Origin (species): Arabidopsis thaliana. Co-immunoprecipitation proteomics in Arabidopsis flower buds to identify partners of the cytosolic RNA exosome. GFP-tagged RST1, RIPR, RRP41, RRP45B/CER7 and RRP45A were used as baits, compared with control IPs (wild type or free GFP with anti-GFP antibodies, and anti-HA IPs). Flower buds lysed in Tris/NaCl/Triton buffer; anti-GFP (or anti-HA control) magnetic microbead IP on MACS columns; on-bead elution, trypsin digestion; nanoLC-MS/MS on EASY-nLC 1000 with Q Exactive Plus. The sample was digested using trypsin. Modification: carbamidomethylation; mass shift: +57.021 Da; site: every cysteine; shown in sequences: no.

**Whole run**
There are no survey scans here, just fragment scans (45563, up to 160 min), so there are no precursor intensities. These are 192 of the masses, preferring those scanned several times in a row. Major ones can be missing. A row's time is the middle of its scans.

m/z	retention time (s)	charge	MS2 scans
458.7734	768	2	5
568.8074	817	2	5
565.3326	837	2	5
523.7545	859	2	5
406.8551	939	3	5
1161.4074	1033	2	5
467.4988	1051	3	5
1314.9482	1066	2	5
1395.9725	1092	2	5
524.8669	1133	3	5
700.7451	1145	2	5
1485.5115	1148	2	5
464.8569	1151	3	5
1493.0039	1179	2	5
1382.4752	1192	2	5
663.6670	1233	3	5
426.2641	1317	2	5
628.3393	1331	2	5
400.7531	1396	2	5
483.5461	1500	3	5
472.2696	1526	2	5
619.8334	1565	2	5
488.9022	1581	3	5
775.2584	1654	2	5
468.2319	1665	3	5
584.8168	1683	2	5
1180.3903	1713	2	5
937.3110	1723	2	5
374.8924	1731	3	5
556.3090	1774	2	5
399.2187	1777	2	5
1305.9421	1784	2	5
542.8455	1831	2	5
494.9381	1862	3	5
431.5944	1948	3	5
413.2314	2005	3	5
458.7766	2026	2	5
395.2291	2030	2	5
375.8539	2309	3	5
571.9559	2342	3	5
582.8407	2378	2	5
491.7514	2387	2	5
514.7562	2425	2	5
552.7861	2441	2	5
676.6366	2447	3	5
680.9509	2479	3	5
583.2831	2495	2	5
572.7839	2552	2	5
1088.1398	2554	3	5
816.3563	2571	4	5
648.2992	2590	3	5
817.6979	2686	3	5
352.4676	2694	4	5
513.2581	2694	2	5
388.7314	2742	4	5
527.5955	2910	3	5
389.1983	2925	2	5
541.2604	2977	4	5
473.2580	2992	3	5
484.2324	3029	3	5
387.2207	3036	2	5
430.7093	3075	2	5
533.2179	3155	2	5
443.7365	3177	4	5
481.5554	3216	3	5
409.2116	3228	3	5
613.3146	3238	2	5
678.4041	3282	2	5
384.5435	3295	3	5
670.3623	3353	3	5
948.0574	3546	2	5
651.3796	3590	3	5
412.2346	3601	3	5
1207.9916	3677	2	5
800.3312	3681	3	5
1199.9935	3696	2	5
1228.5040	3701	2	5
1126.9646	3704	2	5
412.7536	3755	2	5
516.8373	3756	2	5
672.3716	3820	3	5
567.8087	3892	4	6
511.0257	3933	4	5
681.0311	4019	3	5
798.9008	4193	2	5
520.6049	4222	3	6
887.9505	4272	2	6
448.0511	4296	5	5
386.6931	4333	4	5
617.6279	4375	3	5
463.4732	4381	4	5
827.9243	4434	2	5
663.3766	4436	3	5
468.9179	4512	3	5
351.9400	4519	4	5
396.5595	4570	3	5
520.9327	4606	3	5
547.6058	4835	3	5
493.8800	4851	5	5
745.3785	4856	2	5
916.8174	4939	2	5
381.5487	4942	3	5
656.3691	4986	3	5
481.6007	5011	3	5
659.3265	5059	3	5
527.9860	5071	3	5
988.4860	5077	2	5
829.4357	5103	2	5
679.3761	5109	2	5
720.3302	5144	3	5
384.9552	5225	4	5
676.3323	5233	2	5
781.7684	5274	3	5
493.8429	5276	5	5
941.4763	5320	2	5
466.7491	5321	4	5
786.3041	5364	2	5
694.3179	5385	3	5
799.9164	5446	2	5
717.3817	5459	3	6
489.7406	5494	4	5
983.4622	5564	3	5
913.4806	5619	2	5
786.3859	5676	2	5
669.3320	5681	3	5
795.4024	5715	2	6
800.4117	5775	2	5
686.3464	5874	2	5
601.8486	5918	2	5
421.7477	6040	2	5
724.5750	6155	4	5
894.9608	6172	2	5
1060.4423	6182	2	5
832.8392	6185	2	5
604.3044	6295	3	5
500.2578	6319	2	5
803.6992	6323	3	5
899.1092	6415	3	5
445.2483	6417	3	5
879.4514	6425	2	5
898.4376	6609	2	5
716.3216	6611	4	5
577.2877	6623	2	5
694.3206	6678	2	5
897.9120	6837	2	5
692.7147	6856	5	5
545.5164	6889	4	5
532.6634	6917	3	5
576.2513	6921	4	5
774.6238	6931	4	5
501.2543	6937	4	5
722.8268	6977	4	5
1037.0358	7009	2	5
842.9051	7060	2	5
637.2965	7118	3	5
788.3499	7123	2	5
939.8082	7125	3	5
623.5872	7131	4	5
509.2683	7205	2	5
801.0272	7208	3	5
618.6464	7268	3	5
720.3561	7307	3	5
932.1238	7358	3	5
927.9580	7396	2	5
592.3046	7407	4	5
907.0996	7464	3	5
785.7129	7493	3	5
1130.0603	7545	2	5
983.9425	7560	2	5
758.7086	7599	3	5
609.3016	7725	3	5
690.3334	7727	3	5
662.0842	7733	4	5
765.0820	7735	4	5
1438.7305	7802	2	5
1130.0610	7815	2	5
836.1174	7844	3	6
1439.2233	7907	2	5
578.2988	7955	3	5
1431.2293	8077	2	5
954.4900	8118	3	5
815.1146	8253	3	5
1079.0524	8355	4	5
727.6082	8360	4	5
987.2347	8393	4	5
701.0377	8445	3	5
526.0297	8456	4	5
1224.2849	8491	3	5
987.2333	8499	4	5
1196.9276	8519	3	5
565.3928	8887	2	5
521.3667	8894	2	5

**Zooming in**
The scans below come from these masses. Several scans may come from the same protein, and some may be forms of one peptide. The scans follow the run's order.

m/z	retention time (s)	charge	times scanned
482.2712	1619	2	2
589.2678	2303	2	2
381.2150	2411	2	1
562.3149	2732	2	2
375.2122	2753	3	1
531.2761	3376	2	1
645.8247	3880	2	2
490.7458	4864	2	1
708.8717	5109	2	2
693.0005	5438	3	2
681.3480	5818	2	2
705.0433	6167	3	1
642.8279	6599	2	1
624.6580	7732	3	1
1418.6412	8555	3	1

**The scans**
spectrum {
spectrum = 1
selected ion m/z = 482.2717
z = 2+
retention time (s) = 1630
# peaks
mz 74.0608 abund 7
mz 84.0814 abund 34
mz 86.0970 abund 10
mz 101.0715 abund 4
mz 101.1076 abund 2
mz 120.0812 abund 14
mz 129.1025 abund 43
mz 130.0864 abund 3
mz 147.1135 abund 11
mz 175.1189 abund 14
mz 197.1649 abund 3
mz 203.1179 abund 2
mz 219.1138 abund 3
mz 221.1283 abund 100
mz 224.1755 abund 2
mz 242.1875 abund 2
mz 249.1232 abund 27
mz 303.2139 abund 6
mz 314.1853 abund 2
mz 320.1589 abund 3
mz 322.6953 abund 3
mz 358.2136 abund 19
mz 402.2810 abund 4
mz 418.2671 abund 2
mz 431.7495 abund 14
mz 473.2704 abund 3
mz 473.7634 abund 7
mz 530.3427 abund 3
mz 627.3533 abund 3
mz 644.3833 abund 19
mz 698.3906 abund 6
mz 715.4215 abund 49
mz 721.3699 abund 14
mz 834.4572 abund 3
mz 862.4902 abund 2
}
Leading candidate: TFANQVKR
How sure: 0.99
From: V-type proton ATPase subunit a1 (VHA-a1, Q8RWZ7)
Peak identities: 74.0608: a1+, 84.0814: Imm-K-NH3, 101.0715: Imm-Q, 101.1076: Imm-K, 120.0812: Imm-F, 175.1189: y1+, 219.1138: internal-FA, 221.1283: a2+, 249.1232: b2+, 303.2139: y2+, 314.1853: y5-NH3++, 320.1589: b3+, 322.6953: y5++, 358.2136: y6++, 402.2810: y3+, 431.7495: y7++, 473.2704: precursor-H2O++, 473.7634: precursor-NH3++, 530.3427: y4+, 627.3533: y5-NH3+, 644.3833: y5+, 698.3906: y6-NH3+, 715.4215: y6+, 862.4902: y7+

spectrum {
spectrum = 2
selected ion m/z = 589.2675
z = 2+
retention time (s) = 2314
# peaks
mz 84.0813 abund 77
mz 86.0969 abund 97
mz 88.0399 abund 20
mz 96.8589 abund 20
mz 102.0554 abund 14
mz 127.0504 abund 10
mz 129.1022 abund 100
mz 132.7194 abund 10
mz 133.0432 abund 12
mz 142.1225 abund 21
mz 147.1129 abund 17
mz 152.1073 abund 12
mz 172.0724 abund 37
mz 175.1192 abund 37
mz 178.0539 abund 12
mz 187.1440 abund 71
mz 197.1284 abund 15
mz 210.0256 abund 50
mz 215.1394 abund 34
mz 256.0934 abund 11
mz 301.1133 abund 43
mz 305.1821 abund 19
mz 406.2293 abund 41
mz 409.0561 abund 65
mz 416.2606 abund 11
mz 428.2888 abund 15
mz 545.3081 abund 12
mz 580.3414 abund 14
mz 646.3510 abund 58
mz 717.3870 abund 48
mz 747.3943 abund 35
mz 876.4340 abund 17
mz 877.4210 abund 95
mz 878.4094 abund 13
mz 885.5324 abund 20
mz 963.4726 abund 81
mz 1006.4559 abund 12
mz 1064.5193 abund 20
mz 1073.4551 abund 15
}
Leading candidate: NGECATELQR
How sure: 0.99
From: GDSL esterase/lipase At5g33370 (At5g33370, Q8LB81)
Peak identities: 86.0969: Imm-L/I, 102.0554: Imm-E, 133.0432: Imm-C(cam), 172.0724: b2+, 175.1192: y1+, 301.1133: b3+, 416.2606: y3+, 545.3081: y4+, 646.3510: y5+, 717.3870: y6+, 877.4210: y7+, 1006.4559: y8+
Another precursor seems to contribute: LTSENNITTGK [z=2] - 147.1129: y1+, 215.1394: b2+, 305.1821: y3+, 406.2293: y4+, 747.3943: y7+, 963.4726: y9+, 1064.5193: y10+

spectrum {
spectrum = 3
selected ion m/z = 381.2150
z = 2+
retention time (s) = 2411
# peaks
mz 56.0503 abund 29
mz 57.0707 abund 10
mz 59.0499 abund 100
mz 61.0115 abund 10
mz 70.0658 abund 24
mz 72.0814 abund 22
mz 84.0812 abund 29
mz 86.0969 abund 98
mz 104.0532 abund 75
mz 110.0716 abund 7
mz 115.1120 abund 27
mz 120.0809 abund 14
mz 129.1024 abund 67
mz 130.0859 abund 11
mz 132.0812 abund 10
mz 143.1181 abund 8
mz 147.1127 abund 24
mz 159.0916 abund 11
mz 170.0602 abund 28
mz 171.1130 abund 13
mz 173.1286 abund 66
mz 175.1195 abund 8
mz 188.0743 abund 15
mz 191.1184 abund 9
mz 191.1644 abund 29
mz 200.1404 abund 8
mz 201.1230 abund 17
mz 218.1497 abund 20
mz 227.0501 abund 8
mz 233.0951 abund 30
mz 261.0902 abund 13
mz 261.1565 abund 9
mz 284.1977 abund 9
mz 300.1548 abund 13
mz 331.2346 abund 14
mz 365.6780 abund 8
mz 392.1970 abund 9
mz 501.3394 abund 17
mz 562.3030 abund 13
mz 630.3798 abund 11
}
Leading candidate: MEAVIAK
How sure: 0.99
From: Probable galacturonosyltransferase 7 (GAUT7, Q9ZVI7)
Peak identities: 72.0814: Imm-V, 84.0812: Imm-K-NH3, 86.0969: Imm-L/I, 104.0532: Imm-M, 129.1024: y1-H2O+, 130.0859: y1-NH3+, 147.1127: y1+, 200.1404: y2-H2O+, 201.1230: y2-NH3+, 218.1497: y2+, 233.0951: a2+, 261.0902: b2+, 284.1977: internal-AVI, 300.1548: internal-EAV, 331.2346: y3+, 501.3394: y5+, 630.3798: y6+

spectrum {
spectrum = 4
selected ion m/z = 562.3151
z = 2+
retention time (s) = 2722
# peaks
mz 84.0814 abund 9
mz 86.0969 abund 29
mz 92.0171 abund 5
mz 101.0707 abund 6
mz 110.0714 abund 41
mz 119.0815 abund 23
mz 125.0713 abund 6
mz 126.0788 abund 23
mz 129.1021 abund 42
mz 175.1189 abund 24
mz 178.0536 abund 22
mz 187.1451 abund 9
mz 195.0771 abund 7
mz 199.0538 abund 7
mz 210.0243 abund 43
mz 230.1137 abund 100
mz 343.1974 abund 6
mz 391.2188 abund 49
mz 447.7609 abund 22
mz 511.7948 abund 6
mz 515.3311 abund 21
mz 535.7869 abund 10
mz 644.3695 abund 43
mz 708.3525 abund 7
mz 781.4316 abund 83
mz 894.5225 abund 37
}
Leading candidate: TQIHEVLQR
How sure: 0.99
From: V-type proton ATPase subunit a1 (VHA-a1, Q8RWZ7)
Peak identities: 86.0969: Imm-L/I, 101.0707: Imm-Q, 110.0714: Imm-H, 175.1189: y1+, 230.1137: b2+, 343.1974: b3+, 391.2188: y6++, 447.7609: y7++, 511.7948: y8++, 515.3311: y4+, 644.3695: y5+, 781.4316: y6+, 894.5225: y7+

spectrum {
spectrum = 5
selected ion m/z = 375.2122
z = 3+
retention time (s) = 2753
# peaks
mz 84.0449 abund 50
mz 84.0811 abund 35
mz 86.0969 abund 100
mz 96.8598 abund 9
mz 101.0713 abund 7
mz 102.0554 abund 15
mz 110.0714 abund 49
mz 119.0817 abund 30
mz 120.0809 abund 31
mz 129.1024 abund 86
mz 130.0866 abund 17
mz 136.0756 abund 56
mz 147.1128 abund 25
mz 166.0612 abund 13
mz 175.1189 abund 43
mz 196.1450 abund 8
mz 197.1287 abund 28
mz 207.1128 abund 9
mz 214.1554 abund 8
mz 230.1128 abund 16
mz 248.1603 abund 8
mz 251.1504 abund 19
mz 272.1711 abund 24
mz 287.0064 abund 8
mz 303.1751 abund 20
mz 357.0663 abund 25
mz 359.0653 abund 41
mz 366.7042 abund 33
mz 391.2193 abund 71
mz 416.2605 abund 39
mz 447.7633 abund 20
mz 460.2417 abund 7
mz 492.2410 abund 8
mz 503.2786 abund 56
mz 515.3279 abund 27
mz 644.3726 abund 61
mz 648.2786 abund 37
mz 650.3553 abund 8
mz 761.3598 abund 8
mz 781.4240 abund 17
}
The same neutral mass as scan 4, in a different charge state. Recurring here: that scan's b2+, y1+, y4+, y5+, y6+, y6++ and y7++.
Leading candidate: TQIHEVLQR
How sure: 0.99
From: V-type proton ATPase subunit a1 (VHA-a1, Q8RWZ7)
Peak identities: 84.0449: Imm-E-H2O, 86.0969: Imm-L/I, 101.0713: Imm-Q, 102.0554: Imm-E, 110.0714: Imm-H, 175.1189: y1+, 230.1128: b2+, 251.1504: internal-IH, 303.1751: y2+, 391.2193: y6++, 416.2605: y3+, 447.7633: y7++, 503.2786: y8-NH3++, 515.3279: y4+, 644.3726: y5+, 781.4240: y6+

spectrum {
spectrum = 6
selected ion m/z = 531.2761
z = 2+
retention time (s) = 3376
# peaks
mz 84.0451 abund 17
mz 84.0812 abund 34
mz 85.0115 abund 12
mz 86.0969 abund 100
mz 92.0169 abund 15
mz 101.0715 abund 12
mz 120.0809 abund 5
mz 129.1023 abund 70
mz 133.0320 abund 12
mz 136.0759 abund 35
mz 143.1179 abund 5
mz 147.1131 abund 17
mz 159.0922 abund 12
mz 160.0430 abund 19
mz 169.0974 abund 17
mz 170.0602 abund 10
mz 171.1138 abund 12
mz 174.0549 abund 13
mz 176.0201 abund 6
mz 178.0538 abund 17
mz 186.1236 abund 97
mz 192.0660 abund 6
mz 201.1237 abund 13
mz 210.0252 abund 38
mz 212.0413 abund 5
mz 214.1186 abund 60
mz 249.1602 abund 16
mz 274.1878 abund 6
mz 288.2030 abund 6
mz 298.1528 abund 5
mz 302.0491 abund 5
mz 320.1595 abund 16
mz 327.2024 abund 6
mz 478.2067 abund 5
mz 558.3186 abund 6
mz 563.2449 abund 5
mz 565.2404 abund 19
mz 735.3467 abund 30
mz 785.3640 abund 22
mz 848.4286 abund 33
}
Leading candidate: NVIGLSGNKC
How sure: 0.90
From: Protein ASPARTIC PROTEASE IN GUARD CELL 1 (ASPG1, Q9LS40)
Peak identities: 84.0812: Imm-K-NH3, 86.0969: Imm-L/I, 143.1179: internal-IG-CO, 171.1138: internal-IG, 186.1236: a2+, 201.1237: internal-LS, 214.1186: b2+, 327.2024: b3+, 478.2067: y4+, 565.2404: y5+, 735.3467: y7+, 848.4286: y8+

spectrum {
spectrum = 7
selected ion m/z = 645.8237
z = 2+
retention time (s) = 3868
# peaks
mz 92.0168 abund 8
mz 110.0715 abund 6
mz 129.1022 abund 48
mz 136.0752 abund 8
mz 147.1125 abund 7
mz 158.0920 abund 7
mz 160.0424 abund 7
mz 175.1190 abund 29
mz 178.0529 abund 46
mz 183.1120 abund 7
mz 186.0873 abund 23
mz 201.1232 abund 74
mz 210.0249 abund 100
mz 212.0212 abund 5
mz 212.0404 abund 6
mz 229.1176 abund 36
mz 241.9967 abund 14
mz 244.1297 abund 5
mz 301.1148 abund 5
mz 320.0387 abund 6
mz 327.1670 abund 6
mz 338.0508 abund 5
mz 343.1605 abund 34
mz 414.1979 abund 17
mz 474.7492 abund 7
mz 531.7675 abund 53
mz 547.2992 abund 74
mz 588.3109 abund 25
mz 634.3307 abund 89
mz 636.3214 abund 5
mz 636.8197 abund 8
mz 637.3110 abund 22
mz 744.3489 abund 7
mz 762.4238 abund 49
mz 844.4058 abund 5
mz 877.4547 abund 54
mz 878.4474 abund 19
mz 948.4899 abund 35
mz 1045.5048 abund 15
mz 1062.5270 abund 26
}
Leading candidate: DLNADKSPFQR
How sure: 0.99
From: V-type proton ATPase subunit a1 (VHA-a1, Q8RWZ7)
Peak identities: 158.0920: y1-NH3+, 175.1190: y1+, 186.0873: internal-NA, 201.1232: a2+, 229.1176: b2+, 244.1297: internal-DK, 301.1148: internal-NAD, 343.1605: b3+, 414.1979: b4+, 474.7492: y8++, 531.7675: y9++, 547.2992: y4+, 588.3109: y10++, 634.3307: y5+, 636.8197: precursor-H2O++, 637.3110: precursor-NH3++, 744.3489: b7+, 762.4238: y6+, 877.4547: y7+, 948.4899: y8+, 1045.5048: y9-NH3+, 1062.5270: y9+

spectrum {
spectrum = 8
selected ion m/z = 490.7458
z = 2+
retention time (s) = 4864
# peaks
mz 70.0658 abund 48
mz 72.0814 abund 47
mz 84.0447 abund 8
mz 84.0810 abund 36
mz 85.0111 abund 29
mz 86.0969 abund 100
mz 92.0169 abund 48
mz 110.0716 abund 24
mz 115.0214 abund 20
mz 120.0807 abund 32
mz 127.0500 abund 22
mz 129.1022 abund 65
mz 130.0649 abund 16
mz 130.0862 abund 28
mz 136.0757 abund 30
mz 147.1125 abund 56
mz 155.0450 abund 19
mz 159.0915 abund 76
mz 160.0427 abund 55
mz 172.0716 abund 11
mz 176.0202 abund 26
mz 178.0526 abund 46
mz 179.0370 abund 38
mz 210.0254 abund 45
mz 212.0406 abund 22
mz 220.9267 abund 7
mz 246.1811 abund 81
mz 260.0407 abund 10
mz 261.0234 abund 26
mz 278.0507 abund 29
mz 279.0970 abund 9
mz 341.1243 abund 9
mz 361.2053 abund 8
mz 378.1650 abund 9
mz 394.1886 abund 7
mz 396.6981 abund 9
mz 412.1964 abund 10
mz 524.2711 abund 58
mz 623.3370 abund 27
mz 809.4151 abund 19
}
Leading candidate: GNWVYDVK
How sure: 0.99
From: Protein trichome birefringence-like 39 (TBL39, Q9SIN2)
Peak identities: 72.0814: Imm-V, 84.0810: Imm-K-NH3, 129.1022: y1-H2O+, 130.0862: y1-NH3+, 136.0757: Imm-Y, 147.1125: y1+, 155.0450: b2-NH3+, 159.0915: Imm-W, 172.0716: b2+, 246.1811: y2+, 341.1243: b3-NH3+, 361.2053: y3+, 378.1650: internal-VYD, 396.6981: y6-NH3++, 524.2711: y4+, 623.3370: y5+, 809.4151: y6+

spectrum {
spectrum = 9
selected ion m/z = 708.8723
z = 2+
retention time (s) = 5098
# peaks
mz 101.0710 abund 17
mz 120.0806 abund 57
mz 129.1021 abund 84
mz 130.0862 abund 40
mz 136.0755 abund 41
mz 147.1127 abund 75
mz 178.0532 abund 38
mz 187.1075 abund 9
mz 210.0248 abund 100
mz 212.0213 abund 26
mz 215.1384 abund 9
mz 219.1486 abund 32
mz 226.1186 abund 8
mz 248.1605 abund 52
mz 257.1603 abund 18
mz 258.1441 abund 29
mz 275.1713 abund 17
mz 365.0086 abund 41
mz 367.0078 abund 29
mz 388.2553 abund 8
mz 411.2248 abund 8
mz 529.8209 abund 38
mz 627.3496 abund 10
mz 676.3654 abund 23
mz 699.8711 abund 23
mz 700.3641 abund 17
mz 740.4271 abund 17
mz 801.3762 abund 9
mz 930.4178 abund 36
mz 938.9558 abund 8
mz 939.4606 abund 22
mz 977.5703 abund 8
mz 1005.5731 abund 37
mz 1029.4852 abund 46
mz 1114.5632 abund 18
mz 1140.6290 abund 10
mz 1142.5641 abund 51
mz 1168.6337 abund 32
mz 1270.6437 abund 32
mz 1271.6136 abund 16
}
Leading candidate: DVSERVDEVLQK
How sure: 0.90
From: Probable galacturonosyltransferase 7 (GAUT7, Q9ZVI7)
Peak identities: 101.0710: Imm-Q, 129.1021: y1-H2O+, 130.0862: y1-NH3+, 147.1127: y1+, 187.1075: a2+, 257.1603: y2-H2O+, 258.1441: y2-NH3+, 275.1713: y2+, 388.2553: y3+, 699.8711: precursor-H2O++, 801.3762: b7+, 930.4178: b8+, 1029.4852: b9+, 1142.5641: b10+

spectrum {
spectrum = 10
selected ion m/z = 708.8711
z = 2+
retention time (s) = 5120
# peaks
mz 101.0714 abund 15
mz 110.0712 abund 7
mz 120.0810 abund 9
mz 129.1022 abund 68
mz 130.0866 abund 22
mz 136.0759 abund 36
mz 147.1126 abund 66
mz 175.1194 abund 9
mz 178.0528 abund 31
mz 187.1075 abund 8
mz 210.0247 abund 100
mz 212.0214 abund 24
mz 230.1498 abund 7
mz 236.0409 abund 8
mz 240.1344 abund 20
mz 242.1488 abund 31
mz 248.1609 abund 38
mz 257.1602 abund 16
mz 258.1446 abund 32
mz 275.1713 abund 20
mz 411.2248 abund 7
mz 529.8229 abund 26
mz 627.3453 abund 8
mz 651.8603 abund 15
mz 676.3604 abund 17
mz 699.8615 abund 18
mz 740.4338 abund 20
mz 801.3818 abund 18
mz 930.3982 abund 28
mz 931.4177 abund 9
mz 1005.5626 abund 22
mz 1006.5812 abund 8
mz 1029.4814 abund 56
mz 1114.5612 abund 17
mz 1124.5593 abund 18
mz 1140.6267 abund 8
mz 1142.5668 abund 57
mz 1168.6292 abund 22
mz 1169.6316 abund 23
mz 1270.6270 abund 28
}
The same precursor as scan 9 and at about the same time. Shared peaks include that scan's b9+, b10+, y1+ and y2+.
Leading candidate: DVSERVDEVLQK
How sure: 0.90
From: Probable galacturonosyltransferase 7 (GAUT7, Q9ZVI7)
Peak identities: 101.0714: Imm-Q, 129.1022: y1-H2O+, 130.0866: y1-NH3+, 147.1126: y1+, 187.1075: a2+, 257.1602: y2-H2O+, 258.1446: y2-NH3+, 275.1713: y2+, 699.8615: precursor-H2O++, 1029.4814: b9+, 1124.5593: b10-H2O+, 1142.5668: b10+, 1270.6270: b11+

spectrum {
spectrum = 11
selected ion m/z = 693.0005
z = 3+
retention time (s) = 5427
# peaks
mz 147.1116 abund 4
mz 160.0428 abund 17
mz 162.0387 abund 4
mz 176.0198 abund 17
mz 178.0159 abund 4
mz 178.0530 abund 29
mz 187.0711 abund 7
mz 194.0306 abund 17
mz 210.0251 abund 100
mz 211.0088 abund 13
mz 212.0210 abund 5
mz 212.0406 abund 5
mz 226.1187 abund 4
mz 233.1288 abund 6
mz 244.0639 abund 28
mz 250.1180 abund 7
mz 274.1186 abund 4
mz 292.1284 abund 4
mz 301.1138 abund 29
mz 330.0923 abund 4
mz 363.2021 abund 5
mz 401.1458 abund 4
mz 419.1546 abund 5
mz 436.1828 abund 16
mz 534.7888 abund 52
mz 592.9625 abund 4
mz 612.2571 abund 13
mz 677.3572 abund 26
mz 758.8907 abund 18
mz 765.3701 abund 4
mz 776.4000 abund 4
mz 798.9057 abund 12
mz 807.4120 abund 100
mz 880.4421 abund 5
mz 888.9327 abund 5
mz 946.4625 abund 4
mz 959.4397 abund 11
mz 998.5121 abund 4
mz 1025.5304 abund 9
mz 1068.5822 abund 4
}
Leading candidate: ADNYPYGIDFPTHRPTGR
How sure: 0.90
From: GDSL esterase/lipase At5g33370 (At5g33370, Q8LB81)
Peak identities: 187.0711: b2+, 301.1138: b3+, 534.7888: y9++, 592.9625: y15+++, 677.3572: y12++, 758.8907: y13++, 798.9057: y14-NH3++, 807.4120: y14++, 880.4421: y15-NH3++, 888.9327: y15++, 1068.5822: y9+

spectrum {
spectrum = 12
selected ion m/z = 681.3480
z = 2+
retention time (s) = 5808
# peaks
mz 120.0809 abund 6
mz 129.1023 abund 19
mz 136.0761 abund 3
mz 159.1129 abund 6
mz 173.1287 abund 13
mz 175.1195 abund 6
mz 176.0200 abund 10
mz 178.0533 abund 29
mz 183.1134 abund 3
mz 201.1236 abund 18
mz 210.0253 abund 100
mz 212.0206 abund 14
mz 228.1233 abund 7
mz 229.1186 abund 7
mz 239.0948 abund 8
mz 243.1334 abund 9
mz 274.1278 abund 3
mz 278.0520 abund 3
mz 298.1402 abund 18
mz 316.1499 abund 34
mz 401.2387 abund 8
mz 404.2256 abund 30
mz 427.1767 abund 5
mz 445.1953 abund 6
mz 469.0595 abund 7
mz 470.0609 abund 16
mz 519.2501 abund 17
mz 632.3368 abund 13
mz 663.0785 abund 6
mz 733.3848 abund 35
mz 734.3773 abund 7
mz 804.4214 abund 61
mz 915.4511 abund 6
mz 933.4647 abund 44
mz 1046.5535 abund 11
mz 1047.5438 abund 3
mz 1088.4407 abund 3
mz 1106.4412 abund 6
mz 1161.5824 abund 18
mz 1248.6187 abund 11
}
Leading candidate: LSDLEATLDAGTR
How sure: 0.99
From: V-type proton ATPase subunit a1 (VHA-a1, Q8RWZ7)
Peak identities: 173.1287: a2+, 175.1195: y1+, 183.1134: b2-H2O+, 201.1236: b2+, 229.1186: internal-DL, 243.1334: internal-LE, 298.1402: b3-H2O+, 316.1499: b3+, 404.2256: y4+, 445.1953: internal-SDLE, 519.2501: y5+, 632.3368: y6+, 733.3848: y7+, 804.4214: y8+, 915.4511: y9-H2O+, 933.4647: y9+, 1046.5535: y10+, 1161.5824: y11+, 1248.6187: y12+

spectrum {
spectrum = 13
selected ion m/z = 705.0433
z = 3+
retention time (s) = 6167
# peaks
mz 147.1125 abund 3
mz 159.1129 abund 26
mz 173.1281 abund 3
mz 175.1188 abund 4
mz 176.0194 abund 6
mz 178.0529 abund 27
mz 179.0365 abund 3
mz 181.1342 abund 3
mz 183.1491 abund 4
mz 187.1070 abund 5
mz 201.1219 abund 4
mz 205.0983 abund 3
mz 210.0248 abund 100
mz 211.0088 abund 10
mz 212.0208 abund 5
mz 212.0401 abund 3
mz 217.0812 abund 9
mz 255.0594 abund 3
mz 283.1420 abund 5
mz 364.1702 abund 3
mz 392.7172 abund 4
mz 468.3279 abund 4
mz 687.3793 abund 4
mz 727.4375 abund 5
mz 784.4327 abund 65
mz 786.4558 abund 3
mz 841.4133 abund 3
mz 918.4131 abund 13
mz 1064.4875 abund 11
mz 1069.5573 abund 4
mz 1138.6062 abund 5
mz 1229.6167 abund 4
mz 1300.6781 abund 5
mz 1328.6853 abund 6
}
Leading candidate: RVLVTGTGPMGCVPAELAQR as its M+1 isotope
How sure: 0.90
From: GDSL esterase/lipase At5g33370 (At5g33370, Q8LB81)
Peak identities: 175.1188: y1+, 392.7172: y7++, 468.3279: b4+, 687.3793: y6+, 727.4375: b7+, 784.4327: y7+, 1229.6167: b12+, 1300.6781: a13+, 1328.6853: b13+

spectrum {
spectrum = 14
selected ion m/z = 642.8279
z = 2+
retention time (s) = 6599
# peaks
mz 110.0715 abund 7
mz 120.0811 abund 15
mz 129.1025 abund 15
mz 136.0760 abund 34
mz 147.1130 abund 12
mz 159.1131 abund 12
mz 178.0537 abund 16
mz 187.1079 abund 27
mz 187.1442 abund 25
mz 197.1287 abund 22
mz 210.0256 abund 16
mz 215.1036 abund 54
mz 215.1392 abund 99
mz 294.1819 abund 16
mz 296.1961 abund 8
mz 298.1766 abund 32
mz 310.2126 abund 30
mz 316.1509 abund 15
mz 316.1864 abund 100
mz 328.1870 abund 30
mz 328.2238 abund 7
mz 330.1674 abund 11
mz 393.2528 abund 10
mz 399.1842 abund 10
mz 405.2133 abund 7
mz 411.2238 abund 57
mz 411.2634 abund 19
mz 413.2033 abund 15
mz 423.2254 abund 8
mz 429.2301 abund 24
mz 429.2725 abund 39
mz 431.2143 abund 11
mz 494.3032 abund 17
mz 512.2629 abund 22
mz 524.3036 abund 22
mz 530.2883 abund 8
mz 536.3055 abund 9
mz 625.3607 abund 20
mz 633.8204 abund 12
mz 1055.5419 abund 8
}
Leading candidate: QTYNELLEFK
How sure: 0.90
From: V-type proton ATPase subunit a1 (VHA-a1, Q8RWZ7)
Peak identities: 120.0811: Imm-F, 129.1025: y1-H2O+, 136.0760: Imm-Y, 147.1130: y1+, 294.1819: y2+, 405.2133: y3-H2O+, 423.2254: y3+, 536.3055: y4+, 633.8204: precursor-H2O++, 1055.5419: y8+

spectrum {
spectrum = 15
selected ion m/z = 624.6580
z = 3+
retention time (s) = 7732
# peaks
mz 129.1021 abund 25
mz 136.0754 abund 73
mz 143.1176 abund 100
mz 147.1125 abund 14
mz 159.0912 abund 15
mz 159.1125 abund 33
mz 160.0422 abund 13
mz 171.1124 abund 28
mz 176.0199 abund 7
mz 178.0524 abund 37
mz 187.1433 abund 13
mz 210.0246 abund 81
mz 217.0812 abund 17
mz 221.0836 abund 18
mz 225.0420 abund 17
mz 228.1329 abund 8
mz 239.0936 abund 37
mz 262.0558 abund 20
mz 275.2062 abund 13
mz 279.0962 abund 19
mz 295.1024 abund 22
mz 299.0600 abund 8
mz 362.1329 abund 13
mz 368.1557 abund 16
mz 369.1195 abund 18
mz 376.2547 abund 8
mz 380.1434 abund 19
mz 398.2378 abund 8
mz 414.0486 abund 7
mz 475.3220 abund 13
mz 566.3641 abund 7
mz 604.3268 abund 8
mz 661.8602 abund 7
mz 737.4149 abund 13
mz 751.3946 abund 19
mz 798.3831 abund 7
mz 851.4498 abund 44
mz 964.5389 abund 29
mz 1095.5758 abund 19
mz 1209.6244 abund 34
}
Leading candidate: AVYDTLNMLNFDVTKK
How sure: 0.99
From: V-type proton ATPase subunit a1 (VHA-a1, Q8RWZ7)
Peak identities: 129.1021: y1-H2O+, 136.0754: Imm-Y, 143.1176: a2+, 147.1125: y1+, 171.1124: b2+, 217.0812: internal-DT, 228.1329: internal-LN, 275.2062: y2+, 279.0962: internal-YD, 362.1329: internal-YDT-H2O, 376.2547: y3+, 380.1434: internal-YDT, 475.3220: y4+, 661.8602: y11++, 737.4149: y6+, 851.4498: y7+, 964.5389: y8+, 1095.5758: y9+, 1209.6244: y10+

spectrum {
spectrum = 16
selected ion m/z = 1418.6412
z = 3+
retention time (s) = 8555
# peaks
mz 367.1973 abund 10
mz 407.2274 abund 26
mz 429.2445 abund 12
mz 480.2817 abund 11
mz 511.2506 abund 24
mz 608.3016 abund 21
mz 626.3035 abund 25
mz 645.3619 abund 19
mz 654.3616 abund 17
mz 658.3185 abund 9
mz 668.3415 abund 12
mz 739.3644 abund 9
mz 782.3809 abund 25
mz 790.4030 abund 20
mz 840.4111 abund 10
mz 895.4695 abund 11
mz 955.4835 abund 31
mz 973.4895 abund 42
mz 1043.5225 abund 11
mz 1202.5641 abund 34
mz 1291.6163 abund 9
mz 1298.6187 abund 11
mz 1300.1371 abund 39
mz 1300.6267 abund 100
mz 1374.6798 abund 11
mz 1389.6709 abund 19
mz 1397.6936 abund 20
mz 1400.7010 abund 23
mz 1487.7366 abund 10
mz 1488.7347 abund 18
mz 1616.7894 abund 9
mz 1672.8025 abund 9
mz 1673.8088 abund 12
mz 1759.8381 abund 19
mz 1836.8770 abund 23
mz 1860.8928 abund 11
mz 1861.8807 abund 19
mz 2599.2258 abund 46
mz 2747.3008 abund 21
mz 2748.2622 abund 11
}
Leading candidate: unknown

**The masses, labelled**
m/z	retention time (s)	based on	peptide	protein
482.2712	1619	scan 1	TFANQVKR	VHA-a1
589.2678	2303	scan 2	NGECATELQR	At5g33370
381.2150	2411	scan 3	MEAVIAK	GAUT7
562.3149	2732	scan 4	TQIHEVLQR	VHA-a1
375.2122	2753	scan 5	TQIHEVLQR	VHA-a1
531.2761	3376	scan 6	NVIGLSGNKC	ASPG1
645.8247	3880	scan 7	DLNADKSPFQR	VHA-a1
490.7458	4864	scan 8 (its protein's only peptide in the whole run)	GNWVYDVK	TBL39 (rests on one peptide)
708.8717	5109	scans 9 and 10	DVSERVDEVLQK	GAUT7
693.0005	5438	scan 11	ADNYPYGIDFPTHRPTGR	At5g33370
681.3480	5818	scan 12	LSDLEATLDAGTR	VHA-a1
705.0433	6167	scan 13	RVLVTGTGPMGCVPAELAQR as its M+1 isotope	At5g33370
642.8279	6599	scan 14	QTYNELLEFK	VHA-a1
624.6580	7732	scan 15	AVYDTLNMLNFDVTKK	VHA-a1
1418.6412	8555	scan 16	unassigned	-

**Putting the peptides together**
- Scans 1, 4, 5, 7, 12, 14 and 15: 6 peptides of V-type proton ATPase subunit a1 (VHA-a1, Q8RWZ7). These scans cover residues 48-66, 126-135, 287-299, 324-339 and 353-361 of its 817 residues.
- Scans 2, 11 and 13: 3 peptides of GDSL esterase/lipase At5g33370 (At5g33370, Q8LB81). These scans cover residues 53-70, 214-233 and 236-245 of its 366 residues.
- Scans 3, 9 and 10: 2 peptides of Probable galacturonosyltransferase 7 (GAUT7, Q9ZVI7). These scans cover residues 76-87 and 241-247 of its 619 residues.